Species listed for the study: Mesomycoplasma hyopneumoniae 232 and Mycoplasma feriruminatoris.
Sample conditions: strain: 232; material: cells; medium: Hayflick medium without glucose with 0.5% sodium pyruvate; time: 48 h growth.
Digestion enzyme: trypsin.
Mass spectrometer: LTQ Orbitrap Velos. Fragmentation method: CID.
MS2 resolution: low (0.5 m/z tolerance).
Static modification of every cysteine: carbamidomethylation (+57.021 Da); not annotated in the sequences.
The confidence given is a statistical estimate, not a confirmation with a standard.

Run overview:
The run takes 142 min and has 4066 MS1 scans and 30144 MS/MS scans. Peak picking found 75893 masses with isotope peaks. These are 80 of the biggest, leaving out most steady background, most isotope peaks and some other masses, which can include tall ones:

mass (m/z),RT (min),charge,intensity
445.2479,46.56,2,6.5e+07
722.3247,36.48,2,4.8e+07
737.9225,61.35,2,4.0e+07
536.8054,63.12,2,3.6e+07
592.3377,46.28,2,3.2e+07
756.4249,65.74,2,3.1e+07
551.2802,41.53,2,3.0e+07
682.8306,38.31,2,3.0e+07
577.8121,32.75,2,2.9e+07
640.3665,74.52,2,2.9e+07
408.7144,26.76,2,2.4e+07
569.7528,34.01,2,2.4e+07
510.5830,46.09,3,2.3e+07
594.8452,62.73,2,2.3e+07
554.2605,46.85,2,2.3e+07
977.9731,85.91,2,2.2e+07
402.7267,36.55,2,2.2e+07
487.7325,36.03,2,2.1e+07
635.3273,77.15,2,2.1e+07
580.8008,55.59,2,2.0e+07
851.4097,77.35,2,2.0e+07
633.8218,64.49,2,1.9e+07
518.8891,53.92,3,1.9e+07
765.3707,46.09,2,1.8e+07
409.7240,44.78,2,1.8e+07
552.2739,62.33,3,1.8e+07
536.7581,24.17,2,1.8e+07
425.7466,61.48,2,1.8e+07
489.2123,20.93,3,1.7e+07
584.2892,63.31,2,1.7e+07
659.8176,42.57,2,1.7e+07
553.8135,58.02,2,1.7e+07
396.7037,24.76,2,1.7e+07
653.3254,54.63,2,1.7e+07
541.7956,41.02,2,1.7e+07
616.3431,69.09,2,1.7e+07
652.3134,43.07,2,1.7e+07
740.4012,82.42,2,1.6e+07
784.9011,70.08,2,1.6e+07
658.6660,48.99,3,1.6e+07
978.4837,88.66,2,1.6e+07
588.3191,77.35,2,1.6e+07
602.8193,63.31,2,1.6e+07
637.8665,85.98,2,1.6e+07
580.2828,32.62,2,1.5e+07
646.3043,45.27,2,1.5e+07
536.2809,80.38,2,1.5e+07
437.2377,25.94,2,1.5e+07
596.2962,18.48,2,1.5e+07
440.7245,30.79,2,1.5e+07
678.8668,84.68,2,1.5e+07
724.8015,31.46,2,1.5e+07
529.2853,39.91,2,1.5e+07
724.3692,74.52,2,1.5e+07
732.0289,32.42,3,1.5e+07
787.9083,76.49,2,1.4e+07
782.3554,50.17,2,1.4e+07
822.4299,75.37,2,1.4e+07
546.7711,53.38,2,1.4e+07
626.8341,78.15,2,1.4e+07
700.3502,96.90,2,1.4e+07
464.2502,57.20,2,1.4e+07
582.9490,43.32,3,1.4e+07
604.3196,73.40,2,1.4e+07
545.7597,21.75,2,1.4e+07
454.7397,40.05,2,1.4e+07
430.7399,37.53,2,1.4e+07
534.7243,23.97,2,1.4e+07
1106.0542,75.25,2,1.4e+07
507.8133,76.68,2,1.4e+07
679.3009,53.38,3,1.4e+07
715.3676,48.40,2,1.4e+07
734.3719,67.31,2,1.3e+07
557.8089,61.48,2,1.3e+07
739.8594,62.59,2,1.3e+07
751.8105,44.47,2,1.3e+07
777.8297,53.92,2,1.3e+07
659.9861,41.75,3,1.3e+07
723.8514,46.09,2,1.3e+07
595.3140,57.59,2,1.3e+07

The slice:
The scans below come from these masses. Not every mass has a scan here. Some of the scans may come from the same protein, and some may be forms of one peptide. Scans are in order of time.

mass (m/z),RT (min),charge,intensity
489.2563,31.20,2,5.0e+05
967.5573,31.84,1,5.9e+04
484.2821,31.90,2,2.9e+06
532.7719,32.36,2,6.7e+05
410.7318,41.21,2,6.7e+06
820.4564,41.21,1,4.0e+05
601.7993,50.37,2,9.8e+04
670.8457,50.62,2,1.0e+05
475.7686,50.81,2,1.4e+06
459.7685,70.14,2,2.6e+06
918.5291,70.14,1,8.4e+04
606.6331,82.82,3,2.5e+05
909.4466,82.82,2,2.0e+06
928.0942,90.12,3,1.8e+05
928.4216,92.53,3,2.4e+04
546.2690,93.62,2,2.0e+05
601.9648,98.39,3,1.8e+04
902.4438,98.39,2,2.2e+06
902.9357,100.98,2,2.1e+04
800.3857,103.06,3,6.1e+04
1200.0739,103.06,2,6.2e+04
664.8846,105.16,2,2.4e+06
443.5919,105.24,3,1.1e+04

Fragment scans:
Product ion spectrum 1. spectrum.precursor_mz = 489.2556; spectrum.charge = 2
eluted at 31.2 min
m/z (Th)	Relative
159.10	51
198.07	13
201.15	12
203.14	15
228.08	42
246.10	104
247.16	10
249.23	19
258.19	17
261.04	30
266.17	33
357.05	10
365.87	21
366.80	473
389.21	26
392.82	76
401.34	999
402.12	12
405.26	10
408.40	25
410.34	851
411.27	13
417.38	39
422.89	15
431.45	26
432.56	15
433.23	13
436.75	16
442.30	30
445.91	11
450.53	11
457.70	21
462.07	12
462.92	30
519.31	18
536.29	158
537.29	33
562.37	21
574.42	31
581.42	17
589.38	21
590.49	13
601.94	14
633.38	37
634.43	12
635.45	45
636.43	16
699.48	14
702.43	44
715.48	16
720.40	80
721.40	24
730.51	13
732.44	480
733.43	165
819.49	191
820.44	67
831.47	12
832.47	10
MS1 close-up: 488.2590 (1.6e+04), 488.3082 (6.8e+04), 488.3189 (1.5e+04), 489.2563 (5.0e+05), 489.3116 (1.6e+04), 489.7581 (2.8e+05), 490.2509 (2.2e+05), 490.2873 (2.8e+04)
Suggested sequence: SASPVFQNK (0.99)
Annotated peaks: 159.10 b2, 228.08 b3-18, 246.10 b3, 261.04 y2, 366.80 y6^2, 389.21 y3, 401.34 y7-18^2, 410.34 y7^2, 442.30 b5, 536.29 y4, 537.29 y4 13C, 589.38 b6, 635.45 y5, 636.43 y5 13C, 732.44 y6, 733.43 y6 13C, 819.49 y7, 820.44 y7 13C

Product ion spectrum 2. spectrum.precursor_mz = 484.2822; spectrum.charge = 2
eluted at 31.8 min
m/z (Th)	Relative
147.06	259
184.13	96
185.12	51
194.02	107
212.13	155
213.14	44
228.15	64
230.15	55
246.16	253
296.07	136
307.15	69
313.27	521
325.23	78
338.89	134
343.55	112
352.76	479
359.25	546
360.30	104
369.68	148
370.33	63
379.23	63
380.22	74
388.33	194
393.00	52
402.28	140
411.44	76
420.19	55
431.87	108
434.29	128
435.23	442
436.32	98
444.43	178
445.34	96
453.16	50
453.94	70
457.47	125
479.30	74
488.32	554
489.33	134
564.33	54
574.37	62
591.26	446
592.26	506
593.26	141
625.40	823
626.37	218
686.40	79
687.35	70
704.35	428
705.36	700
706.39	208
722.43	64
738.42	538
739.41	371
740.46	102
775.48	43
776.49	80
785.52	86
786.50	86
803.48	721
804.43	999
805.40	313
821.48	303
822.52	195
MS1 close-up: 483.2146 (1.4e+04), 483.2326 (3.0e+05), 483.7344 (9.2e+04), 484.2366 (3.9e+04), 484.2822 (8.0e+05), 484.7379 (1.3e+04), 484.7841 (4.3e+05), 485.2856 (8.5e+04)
Suggested sequence: QTIHELVK (0.99)
Annotated peaks: 147.06 y1, 212.13 b2-18, 228.15 y2-18, 230.15 b2, 246.16 y2, 313.27 y5^2, 325.23 b3-18, 359.25 y3, 360.30 y3 13C, 369.68 y6^2, 420.19 y7^2, 488.32 y4, 489.33 y4 13C, 591.26 b5-18, 592.26 b5-17, 593.26 b5-17 13C, 625.40 y5, 626.37 y5 13C, 704.35 b6-18, 705.36 b6-17, 706.39 b6-17 13C, 722.43 b6, 738.42 y6, 804.43 b7-17, 805.40 b7-17 13C, 821.48 b7, 822.52 b7 13C

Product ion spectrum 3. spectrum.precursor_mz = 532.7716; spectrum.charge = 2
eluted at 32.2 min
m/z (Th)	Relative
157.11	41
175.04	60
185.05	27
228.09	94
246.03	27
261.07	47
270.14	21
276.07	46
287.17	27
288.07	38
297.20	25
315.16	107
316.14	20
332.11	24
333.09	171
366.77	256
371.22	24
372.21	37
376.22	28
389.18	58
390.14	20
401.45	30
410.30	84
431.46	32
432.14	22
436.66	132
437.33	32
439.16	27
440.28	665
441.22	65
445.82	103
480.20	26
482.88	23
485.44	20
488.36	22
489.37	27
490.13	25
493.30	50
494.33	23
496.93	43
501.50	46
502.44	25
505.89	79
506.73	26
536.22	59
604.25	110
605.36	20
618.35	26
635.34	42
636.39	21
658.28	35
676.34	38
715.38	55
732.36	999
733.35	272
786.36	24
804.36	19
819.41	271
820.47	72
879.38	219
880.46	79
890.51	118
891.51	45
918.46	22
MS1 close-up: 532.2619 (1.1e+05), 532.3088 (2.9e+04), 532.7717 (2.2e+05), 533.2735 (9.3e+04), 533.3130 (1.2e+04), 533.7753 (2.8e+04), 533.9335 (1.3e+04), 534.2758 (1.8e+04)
Compared with scan 1, this peptide measures about 87.03 Da heavier. Shared peaks include scan 1's y2, y3, y4, y5, y6, y6^2, y7 and y7^2. Shifted by that mass: that scan's b2 to 246.03 (b3 here), b3 to 333.09 (b4 here), b6 to 676.34 (b7 here).
Suggested sequence: SSASPVFQNK (0.99)
Annotated peaks: 157.11 b2-18, 175.04 b2, 228.09 b3-18, 246.03 b3, 261.07 y2, 315.16 b4-18, 333.09 b4, 366.77 y6^2, 371.22 y3-18, 372.21 y3-17, 389.18 y3, 390.14 y3 13C, 410.30 y7^2, 436.66 y8-18^2, 445.82 y8^2, 536.22 y4, 618.35 y5-17, 635.34 y5, 636.39 y5 13C, 658.28 b7-18, 676.34 b7, 715.38 y6-17, 732.36 y6, 733.35 y6 13C, 786.36 b8-18, 804.36 b8, 819.41 y7, 820.47 y7 13C, 890.51 y8, 891.51 y8 13C, 918.46 b9

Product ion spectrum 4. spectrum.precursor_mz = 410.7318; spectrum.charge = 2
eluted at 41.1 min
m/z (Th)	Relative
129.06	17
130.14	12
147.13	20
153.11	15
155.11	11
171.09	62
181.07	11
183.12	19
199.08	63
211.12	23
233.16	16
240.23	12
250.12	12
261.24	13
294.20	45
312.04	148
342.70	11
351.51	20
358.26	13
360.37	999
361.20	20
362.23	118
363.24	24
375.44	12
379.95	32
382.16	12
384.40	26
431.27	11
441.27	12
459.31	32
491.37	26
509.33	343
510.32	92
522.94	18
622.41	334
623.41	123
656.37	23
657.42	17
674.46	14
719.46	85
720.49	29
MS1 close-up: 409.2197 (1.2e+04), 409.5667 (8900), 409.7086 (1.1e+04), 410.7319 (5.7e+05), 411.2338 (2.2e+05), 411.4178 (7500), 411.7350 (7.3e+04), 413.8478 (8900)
Suggested sequence: TPLFSQK (0.95)
Annotated peaks: 147.13 y1, 171.09 a2, 199.08 b2, 294.20 b3-18, 312.04 y5^2 or b3, 360.37 y6^2, 362.23 y3, 363.24 y3 13C, 459.31 b4, 491.37 y4-18, 509.33 y4, 510.32 y4 13C, 622.41 y5, 623.41 y5 13C, 656.37 b6-18, 719.46 y6, 720.49 y6 13C

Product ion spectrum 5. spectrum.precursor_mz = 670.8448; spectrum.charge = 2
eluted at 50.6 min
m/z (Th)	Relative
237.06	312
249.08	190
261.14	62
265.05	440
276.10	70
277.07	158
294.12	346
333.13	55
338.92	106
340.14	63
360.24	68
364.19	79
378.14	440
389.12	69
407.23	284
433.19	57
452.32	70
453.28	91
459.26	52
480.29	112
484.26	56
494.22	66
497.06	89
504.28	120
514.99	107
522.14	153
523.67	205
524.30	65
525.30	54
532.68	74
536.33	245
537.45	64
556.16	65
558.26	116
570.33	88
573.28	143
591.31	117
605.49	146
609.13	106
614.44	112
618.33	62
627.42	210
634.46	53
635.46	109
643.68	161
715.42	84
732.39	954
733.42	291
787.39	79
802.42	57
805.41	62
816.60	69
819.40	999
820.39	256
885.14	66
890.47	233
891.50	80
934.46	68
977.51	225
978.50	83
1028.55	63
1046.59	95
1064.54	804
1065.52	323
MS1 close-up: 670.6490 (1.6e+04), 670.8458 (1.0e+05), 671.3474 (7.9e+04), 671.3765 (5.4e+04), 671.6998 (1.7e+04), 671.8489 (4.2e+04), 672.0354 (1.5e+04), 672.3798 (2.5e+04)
Against scan 3, the neutral mass is about 276.15 Da heavier. Shared peaks include scan 3's y2, y3, y4, y5, y6, y7 and y8. Shifted by that mass: scan 3's b3 to 522.14 (b5 here).
Suggested sequence: IYSSASPVFQNK (0.99)
Annotated peaks: 249.08 a2, 261.14 y2, 277.07 b2, 364.19 b3, 389.12 y3, 433.19 b4-18, 480.29 y9-18^2, 494.22 a5, 504.28 b5-18, 522.14 b5, 532.68 y10^2, 536.33 y4, 537.45 y4 13C, 591.31 b6-18, 605.49 y11-18^2, 614.44 y11^2, 618.33 y5-17, 635.46 y5, 715.42 y6-17, 732.39 y6, 733.42 y6 13C, 787.39 b8-18, 802.42 y7-17, 805.41 b8, 819.40 y7, 820.39 y7 13C, 890.47 y8, 891.50 y8 13C, 934.46 b9-18, 977.51 y9, 978.50 y9 13C, 1064.54 y10, 1065.52 y10 13C

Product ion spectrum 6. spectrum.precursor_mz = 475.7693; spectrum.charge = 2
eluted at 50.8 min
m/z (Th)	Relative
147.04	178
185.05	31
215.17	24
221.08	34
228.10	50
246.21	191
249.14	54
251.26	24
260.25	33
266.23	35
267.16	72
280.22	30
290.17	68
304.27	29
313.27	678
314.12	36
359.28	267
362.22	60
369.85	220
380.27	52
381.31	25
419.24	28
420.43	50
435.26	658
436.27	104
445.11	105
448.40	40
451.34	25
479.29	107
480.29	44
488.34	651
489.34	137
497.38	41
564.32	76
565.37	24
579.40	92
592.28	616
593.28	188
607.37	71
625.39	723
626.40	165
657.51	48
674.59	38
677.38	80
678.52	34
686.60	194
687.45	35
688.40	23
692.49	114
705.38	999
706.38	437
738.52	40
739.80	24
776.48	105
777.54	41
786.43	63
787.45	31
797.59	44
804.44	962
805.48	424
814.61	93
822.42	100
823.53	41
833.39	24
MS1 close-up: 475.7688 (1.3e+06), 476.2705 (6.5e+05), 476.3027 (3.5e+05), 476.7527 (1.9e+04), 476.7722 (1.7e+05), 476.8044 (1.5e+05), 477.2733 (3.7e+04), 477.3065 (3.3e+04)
Against scan 2, this peptide measures about 17.03 Da lighter. The peaks in common include scan 2's y1, y2, y3, y4, y5, y5^2, y6 and y6^2. Moved by the same mass: scan 2's b6 to 705.38, b7 to 804.44.
Suggested sequence: [Gln->pyro-Glu]-QTIHELVK (0.99)
Annotated peaks: 147.04 y1, 185.05 a2, 246.21 y2, 313.27 y5^2, 359.28 y3, 369.85 y6^2, 488.34 y4, 489.34 y4 13C, 564.32 a5, 592.28 b5, 593.28 b5 13C, 607.37 y5-18, 625.39 y5, 626.40 y5 13C, 677.38 a6, 705.38 b6, 706.38 b6 13C, 738.52 y6, 776.48 a7, 786.43 b7-18, 804.44 b7, 805.48 b7 13C, 822.42 y7-17, 823.53 y7-17 13C

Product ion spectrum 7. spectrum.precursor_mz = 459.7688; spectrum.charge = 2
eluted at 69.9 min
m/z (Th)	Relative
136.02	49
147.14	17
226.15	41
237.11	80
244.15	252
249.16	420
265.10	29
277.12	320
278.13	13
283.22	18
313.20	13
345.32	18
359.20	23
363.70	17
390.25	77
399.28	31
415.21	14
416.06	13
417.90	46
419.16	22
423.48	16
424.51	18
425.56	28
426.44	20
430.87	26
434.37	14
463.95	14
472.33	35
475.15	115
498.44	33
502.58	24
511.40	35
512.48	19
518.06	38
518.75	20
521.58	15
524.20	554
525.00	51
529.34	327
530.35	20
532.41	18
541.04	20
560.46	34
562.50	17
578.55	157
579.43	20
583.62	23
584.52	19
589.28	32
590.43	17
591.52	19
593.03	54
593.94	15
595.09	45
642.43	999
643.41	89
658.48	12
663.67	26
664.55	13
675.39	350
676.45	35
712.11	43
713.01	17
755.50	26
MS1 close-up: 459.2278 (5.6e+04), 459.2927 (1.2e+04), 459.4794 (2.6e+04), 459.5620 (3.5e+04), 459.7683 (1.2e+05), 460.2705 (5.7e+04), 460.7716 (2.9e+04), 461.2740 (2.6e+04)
Suggested sequence: YLLGLDPK (0.99)
Annotated peaks: 226.15 y2-18, 237.11 y4^2, 244.15 y2, 249.16 a2, 277.12 b2, 359.20 y3, 390.25 b3, 472.33 y4, 511.40 y5-18, 529.34 y5, 530.35 y5 13C, 560.46 b5, 642.43 y6, 643.41 y6 13C, 675.39 b6, 676.45 b6 13C, 755.50 y7

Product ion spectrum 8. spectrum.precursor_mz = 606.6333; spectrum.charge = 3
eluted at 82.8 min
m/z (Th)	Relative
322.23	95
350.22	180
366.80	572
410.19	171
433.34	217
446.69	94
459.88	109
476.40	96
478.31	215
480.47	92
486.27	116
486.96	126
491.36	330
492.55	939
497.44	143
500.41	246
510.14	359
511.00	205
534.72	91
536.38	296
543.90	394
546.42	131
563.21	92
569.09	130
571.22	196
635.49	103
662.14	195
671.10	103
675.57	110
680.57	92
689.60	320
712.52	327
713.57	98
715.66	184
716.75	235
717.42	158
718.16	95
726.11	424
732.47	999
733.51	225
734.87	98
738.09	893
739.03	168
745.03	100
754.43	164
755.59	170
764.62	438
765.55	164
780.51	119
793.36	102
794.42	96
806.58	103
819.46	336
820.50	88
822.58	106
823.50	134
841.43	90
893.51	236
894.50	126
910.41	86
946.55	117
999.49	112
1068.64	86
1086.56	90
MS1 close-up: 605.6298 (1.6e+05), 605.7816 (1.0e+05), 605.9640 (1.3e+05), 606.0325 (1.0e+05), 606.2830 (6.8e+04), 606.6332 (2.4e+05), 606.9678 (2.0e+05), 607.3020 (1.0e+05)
Against scan 5, the neutral mass is about 477.20 Da heavier. The peaks in common include that scan's y4, y5, y6 and y7. Shifted by that mass: that scan's b2 to 754.43 (b5 here), b3 to 841.43 (b6 here), b5 to 999.49 (b8 here).
Suggested sequence: YWQIYSSASPVFQNK (0.99)
Annotated peaks: 322.23 a2, 350.22 b2, 366.80 y6^2, 410.19 y7^2, 478.31 b3, 491.36 b8-18^2, 500.41 b8^2, 536.38 y4, 543.90 b9^2, 635.49 y5, 671.10 y12^2, 715.66 b12^2, 726.11 y13-18^2, 732.47 y6, 733.51 y6 13C, 734.87 y13^2, 754.43 b5, 819.46 y7, 820.50 y7 13C, 841.43 b6, 999.49 b8, 1086.56 b9

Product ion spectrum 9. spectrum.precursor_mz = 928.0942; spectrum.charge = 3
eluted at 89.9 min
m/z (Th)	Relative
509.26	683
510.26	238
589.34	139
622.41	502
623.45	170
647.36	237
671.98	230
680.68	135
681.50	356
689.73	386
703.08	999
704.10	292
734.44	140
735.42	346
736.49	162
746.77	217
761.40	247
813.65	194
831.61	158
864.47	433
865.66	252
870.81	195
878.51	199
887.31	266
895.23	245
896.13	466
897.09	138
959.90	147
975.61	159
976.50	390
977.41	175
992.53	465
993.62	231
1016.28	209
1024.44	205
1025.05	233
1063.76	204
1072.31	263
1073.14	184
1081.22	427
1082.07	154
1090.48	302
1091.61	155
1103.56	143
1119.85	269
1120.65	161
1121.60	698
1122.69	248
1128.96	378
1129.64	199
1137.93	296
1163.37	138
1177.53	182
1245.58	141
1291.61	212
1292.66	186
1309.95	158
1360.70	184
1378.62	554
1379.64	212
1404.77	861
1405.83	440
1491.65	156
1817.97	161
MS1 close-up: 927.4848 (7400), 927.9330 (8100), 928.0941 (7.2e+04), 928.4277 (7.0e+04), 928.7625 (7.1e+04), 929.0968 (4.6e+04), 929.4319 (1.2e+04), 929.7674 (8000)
Suggested sequence: RNSSN[Deamidated]SGGSQNSNSPWEQEIISQFK (0.45); else RN[Deamidated]SSNSGGSQNSNSPWEQEIISQFK (0.45)
The site of the modification is ambiguous.
Annotated peaks (first sequence): 509.26 y4, 510.26 y4 13C, 589.34 b12^2, 622.41 y5, 623.45 y5 13C, 647.36 b6, 689.73 b14^2, 703.08 y11^2, 735.42 y6, 736.49 y6 13C, 746.77 y12^2, 761.40 b8, 831.61 b16^2, 864.47 y7, 865.66 y7 13C, 896.13 b17^2, 959.90 b18^2, 975.61 y8-17, 976.50 b10, 977.41 b10 13C, 992.53 y8, 993.62 y8 13C, 1024.44 b19^2, 1081.22 b20^2, 1090.48 b11, 1091.61 b11 13C, 1121.60 y9, 1122.69 y9 13C, 1137.93 b21^2, 1177.53 b12, 1291.61 b13, 1292.66 b13 13C, 1378.62 b14, 1379.64 b14 13C, 1404.77 y11, 1405.83 y11 13C, 1491.65 y12

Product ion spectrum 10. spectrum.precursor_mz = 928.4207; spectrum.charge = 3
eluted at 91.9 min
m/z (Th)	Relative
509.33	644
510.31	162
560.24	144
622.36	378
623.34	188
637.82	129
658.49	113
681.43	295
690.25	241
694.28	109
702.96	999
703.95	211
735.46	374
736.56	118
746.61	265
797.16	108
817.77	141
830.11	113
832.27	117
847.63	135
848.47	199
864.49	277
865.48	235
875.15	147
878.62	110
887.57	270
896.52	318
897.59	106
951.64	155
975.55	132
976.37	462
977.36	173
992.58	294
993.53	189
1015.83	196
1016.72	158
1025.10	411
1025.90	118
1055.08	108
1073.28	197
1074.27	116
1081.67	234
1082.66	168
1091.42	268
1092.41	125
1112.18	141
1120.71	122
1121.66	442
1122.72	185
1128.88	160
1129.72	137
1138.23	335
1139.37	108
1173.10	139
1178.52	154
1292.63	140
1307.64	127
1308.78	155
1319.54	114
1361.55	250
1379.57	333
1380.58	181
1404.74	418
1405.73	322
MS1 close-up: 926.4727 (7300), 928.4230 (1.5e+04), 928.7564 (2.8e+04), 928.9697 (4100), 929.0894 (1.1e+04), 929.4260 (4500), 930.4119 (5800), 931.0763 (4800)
Suggested sequence: RNSSN[Deamidated]SGGSQN[Deamidated]SNSPWEQEIISQFK (0.35); else RN[Deamidated]SSNSGGSQN[Deamidated]SNSPWEQEIISQFK (0.25); else RNSSN[Deamidated]SGGSQ[Deamidated]NSNSPWEQEIISQFK (0.10); else RN[Deamidated]SSNSGGSQ[Deamidated]NSNSPWEQEIISQFK (0.10)
The site of the modification is ambiguous.
Annotated peaks (first sequence): 509.33 y4, 510.31 y4 13C, 560.24 b5, 622.36 y5, 623.34 y5 13C, 637.82 b13-18^2, 681.43 b14-18^2, 690.25 b14^2, 702.96 y11^2, 735.46 y6, 736.56 y6 13C, 746.61 y12^2, 848.47 b9, 864.49 y7, 887.57 b17-18^2, 896.52 b17^2, 975.55 y8-17, 976.37 b10, 977.36 b10 13C, 992.58 y8, 993.53 y8 13C, 1025.10 b19^2, 1081.67 b20^2, 1091.42 b11, 1092.41 b11 13C, 1121.66 y9, 1122.72 y9 13C, 1138.23 b21^2, 1178.52 b12, 1292.63 b13, 1307.64 y10, 1361.55 b14-18, 1379.57 b14, 1380.58 b14 13C, 1404.74 y11, 1405.73 y11 13C

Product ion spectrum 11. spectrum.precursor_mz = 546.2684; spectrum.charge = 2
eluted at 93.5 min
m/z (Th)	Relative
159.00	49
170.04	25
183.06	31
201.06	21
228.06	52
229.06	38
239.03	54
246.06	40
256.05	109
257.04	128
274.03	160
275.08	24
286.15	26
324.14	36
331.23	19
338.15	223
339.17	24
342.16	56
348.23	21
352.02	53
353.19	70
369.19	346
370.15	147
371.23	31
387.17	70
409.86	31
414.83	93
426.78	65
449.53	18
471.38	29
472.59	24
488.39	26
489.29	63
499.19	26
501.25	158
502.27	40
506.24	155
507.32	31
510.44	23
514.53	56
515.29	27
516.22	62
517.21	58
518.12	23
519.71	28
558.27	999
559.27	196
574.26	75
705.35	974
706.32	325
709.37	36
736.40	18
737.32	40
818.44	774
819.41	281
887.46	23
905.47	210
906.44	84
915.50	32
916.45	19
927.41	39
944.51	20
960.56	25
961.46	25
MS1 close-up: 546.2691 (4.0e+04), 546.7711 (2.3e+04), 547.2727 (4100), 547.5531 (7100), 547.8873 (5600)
Suggested sequence: WSLFGYYR (0.99)
Annotated peaks: 246.06 a2, 256.05 b2-18, 274.03 b2, 338.15 y2, 353.19 y5^2, 369.19 b3-18, 387.17 b3, 501.25 y3, 502.27 y3 13C, 506.24 a4, 516.22 b4-18, 558.27 y4, 559.27 y4 13C, 705.35 y5, 706.32 y5 13C, 736.40 b6-18, 818.44 y6, 819.41 y6 13C, 887.46 y7-18, 905.47 y7, 906.44 y7 13C

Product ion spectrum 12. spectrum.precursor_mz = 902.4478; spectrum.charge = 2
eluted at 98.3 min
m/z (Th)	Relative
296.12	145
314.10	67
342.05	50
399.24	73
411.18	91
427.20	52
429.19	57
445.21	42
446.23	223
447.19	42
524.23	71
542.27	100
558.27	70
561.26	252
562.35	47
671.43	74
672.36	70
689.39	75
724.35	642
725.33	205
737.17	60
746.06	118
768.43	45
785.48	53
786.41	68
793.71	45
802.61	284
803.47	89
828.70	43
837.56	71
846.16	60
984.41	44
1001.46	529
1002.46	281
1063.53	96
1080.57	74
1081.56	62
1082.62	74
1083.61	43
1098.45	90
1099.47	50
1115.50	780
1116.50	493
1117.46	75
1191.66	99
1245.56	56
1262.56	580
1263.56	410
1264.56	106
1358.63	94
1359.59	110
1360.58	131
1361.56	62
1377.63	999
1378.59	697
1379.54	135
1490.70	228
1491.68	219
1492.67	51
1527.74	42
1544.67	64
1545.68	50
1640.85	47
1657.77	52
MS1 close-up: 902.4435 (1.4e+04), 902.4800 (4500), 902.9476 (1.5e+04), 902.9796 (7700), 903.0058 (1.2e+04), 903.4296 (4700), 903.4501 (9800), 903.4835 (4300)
Suggested sequence: LSLLDFNNYYDGEIK (0.99)
Annotated peaks: 296.12 b3-18, 314.10 b3, 399.24 a4, 427.20 b4, 429.19 y4-17, 446.23 y4, 447.19 y4 13C, 524.23 b5-18, 542.27 b5, 558.27 y9^2, 561.26 y5, 562.35 y5 13C, 671.43 b6-18, 689.39 b6, 724.35 y6, 725.33 y6 13C, 746.06 y12^2, 785.48 b7-18, 786.41 b7-17, 802.61 y13^2, 803.47 b7, 984.41 y8-17, 1001.46 y8, 1002.46 y8 13C, 1063.53 b9-17, 1080.57 b9, 1081.56 b9 13C, 1098.45 y9-17, 1099.47 y9-17 13C, 1115.50 y9, 1116.50 y9 13C, 1245.56 y10-17, 1262.56 y10, 1263.56 y10 13C, 1358.63 b11, 1359.59 y11-18, 1360.58 y11-17, 1361.56 y11-17 13C, 1377.63 y11, 1378.59 y11 13C, 1490.70 y12, 1491.68 y12 13C, 1527.74 b13-17, 1544.67 b13, 1545.68 b13 13C, 1640.85 b14-17, 1657.77 b14

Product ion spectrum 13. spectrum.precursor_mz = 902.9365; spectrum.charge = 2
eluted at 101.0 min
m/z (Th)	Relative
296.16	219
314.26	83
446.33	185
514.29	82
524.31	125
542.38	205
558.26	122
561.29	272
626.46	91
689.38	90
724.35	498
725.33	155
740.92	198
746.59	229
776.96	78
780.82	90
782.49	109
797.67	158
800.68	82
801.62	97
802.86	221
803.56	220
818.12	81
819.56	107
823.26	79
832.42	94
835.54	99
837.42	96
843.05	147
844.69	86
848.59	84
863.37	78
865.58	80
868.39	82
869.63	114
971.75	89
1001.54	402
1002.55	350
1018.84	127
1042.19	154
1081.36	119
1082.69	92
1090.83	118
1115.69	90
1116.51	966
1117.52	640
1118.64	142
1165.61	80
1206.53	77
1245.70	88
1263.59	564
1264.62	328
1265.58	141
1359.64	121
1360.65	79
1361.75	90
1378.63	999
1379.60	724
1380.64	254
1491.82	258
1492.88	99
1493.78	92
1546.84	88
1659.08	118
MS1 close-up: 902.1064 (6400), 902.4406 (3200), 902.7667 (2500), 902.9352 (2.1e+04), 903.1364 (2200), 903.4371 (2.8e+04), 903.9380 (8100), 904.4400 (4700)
Compared with scan 12, the neutral mass is about 0.98 Da heavier. Recurring here: scan 12's b3, b5, b6, b7, y4, y5, y6 and y13^2.
Suggested sequence: LSLLDFNN[Deamidated]YYDGEIK (0.60); else LSLLDFN[Deamidated]NYYDGEIK (0.35)
The site of the modification is ambiguous.
Annotated peaks (first sequence): 296.16 b3-18, 314.26 b3, 446.33 y4, 514.29 a5, 524.31 b5-18, 542.38 b5, 561.29 y5, 689.38 b6, 724.35 y6, 725.33 y6 13C, 746.59 y12^2, 802.86 y13^2, 803.56 b7, 1116.51 y9, 1117.52 y9 13C, 1263.59 y10, 1264.62 y10 13C, 1359.64 b11, 1378.63 y11, 1379.60 y11 13C, 1491.82 y12, 1492.88 y12 13C

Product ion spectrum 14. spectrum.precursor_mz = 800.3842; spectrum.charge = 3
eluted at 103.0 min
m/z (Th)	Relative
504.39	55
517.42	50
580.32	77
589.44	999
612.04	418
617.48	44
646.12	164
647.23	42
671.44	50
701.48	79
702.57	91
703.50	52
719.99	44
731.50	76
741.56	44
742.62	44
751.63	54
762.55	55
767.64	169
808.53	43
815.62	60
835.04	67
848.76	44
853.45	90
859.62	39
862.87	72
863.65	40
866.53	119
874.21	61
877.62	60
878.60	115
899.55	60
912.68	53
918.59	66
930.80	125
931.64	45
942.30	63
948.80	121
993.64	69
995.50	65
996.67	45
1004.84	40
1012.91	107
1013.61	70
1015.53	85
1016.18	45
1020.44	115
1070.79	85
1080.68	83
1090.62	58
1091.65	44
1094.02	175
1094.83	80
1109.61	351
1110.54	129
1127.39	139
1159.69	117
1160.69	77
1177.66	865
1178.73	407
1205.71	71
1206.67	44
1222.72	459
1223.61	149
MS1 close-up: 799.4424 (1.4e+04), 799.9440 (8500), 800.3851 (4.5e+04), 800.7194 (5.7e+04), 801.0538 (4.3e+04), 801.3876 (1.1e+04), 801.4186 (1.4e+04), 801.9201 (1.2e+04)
Suggested sequence: AGLQFEGYENLPSDFNLEDLK (0.99)
Annotated peaks: 504.39 y4, 517.42 b5, 589.44 y10^2, 612.04 b11^2, 617.48 y5, 646.12 y11^2, 731.50 y6, 767.64 y13^2, 835.04 b15^2, 866.53 b8, 877.62 y15^2, 878.60 y7, 948.80 b17^2, 993.64 y8, 995.50 b9, 996.67 b9 13C, 1012.91 b18^2, 1015.53 y17^2, 1070.79 b19^2 or y18-18^2, 1080.68 y9, 1109.61 b10, 1110.54 b10 13C, 1127.39 b20^2 or y19-18^2, 1159.69 y10-18, 1177.66 y10, 1178.73 y10 13C, 1222.72 b11, 1223.61 b11 13C

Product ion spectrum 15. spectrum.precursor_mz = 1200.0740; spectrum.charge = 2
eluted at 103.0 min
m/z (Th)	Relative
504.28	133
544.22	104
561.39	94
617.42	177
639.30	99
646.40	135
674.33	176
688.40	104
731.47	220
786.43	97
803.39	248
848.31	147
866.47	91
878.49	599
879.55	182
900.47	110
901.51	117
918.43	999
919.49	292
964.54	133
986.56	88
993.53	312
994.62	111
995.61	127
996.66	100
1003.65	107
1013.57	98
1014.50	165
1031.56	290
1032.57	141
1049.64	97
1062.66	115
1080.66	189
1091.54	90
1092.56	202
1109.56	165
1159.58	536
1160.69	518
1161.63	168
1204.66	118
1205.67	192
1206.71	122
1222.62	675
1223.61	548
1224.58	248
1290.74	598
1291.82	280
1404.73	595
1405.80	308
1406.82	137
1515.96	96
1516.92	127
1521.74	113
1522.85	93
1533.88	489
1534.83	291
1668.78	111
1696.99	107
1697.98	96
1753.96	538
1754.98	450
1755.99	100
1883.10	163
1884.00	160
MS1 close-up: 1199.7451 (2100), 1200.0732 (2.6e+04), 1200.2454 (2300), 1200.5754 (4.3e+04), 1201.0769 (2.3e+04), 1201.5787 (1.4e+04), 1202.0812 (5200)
Same neutral mass as scan 14, at another charge and at about the same time. Shared peaks include that scan's b10, b11, y4, y5, y6, y7, y8 and y9.
Suggested sequence: AGLQFEGYENLPSDFNLEDLK (0.99)
Annotated peaks: 504.28 y4, 617.42 y5, 646.40 b6, 731.47 y6, 866.47 b8, 878.49 y7, 879.55 y7 13C, 993.53 y8, 994.62 y8 13C, 995.61 b9, 996.66 b9 13C, 1062.66 y9-18, 1080.66 y9, 1091.54 b10-18, 1092.56 b10-17, 1109.56 b10, 1204.66 b11-18, 1205.67 b11-17, 1206.71 b11-17 13C, 1222.62 b11, 1223.61 b11 13C, 1290.74 y11, 1291.82 y11 13C, 1404.73 y12, 1405.80 y12 13C, 1521.74 b14, 1522.85 b14 13C, 1533.88 y13, 1534.83 y13 13C, 1668.78 b15, 1696.99 y14, 1697.98 y14 13C, 1753.96 y15, 1754.98 y15 13C

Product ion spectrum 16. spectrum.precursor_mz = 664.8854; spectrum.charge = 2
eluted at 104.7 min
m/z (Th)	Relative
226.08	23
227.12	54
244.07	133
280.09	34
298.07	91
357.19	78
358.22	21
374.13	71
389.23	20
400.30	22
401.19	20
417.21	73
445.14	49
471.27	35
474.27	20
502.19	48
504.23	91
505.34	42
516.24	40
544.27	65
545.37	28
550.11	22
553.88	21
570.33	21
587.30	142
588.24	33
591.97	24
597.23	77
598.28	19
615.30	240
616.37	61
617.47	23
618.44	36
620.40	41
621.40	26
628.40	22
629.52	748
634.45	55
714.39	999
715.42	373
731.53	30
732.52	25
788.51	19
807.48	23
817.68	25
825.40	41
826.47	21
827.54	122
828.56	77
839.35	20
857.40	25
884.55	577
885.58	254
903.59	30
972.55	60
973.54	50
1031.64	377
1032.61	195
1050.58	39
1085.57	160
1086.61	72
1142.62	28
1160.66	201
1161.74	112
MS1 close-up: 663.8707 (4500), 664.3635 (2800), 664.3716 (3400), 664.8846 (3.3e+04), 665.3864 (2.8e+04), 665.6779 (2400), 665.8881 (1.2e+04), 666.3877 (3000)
Suggested sequence: APEFGLPLFLPK (0.99)
Annotated peaks: 226.08 y2-18, 227.12 y2-17, 244.07 y2, 280.09 b3-18, 298.07 b3, 357.19 y3, 358.22 y3 13C, 417.21 a4, 445.14 b4, 474.27 a5, 502.19 b5, 504.23 y4, 587.30 a6, 597.23 b6-18, 615.30 b6, 616.37 b6 13C, 629.52 y11^2, 714.39 y6, 715.42 y6 13C, 807.48 b8-18, 825.40 b8, 826.47 b8 13C, 827.54 y7, 828.56 y7 13C, 884.55 y8, 885.58 y8 13C, 972.55 b9, 1031.64 y9, 1032.61 y9 13C, 1085.57 b10, 1086.61 b10 13C, 1142.62 y10-18, 1160.66 y10, 1161.74 y10 13C

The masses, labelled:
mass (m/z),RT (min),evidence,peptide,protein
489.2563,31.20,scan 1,SASPVFQNK,mhp493
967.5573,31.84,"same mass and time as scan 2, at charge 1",QTIHELVK,mhp493
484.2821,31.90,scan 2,QTIHELVK,mhp493
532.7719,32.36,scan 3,SSASPVFQNK,mhp493
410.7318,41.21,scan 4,TPLFSQK,mhp493
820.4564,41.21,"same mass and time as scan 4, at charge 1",TPLFSQK,mhp493
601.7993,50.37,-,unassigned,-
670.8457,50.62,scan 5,IYSSASPVFQNK,mhp493
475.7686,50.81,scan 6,[Gln->pyro-Glu]-QTIHELVK,mhp493
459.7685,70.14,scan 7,YLLGLDPK,mhp493
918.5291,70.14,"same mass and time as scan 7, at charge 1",YLLGLDPK,mhp493
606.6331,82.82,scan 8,YWQIYSSASPVFQNK,mhp493
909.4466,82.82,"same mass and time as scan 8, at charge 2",YWQIYSSASPVFQNK,mhp493
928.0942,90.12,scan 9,RNSSN[Deamidated]SGGSQNSNSPWEQEIISQFK (site uncertain),mhp493
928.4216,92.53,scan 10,RNSSN[Deamidated]SGGSQN[Deamidated]SNSPWEQEIISQFK (site uncertain),mhp493
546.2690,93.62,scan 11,WSLFGYYR,mhp493
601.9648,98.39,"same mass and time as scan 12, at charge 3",LSLLDFNNYYDGEIK,mhp493
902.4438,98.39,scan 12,LSLLDFNNYYDGEIK,mhp493
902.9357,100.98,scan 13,LSLLDFNN[Deamidated]YYDGEIK (site uncertain),mhp493
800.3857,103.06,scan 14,AGLQFEGYENLPSDFNLEDLK,mhp493
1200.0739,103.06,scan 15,AGLQFEGYENLPSDFNLEDLK,mhp493
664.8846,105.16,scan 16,APEFGLPLFLPK,mhp493
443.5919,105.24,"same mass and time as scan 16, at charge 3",APEFGLPLFLPK,mhp493

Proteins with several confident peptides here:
- Scans 1, 2, 3, 4, 5, 6, 7, 8, 9, 10, 11, 12, 13, 14, 15 and 16: 12 peptides of Uncharacterized protein (mhp493, Q600G2, Mesomycoplasma hyopneumoniae). These scans cover residues 656-694, 699-719, 725-731, 736-762 and 766-790 of its 1879 residues.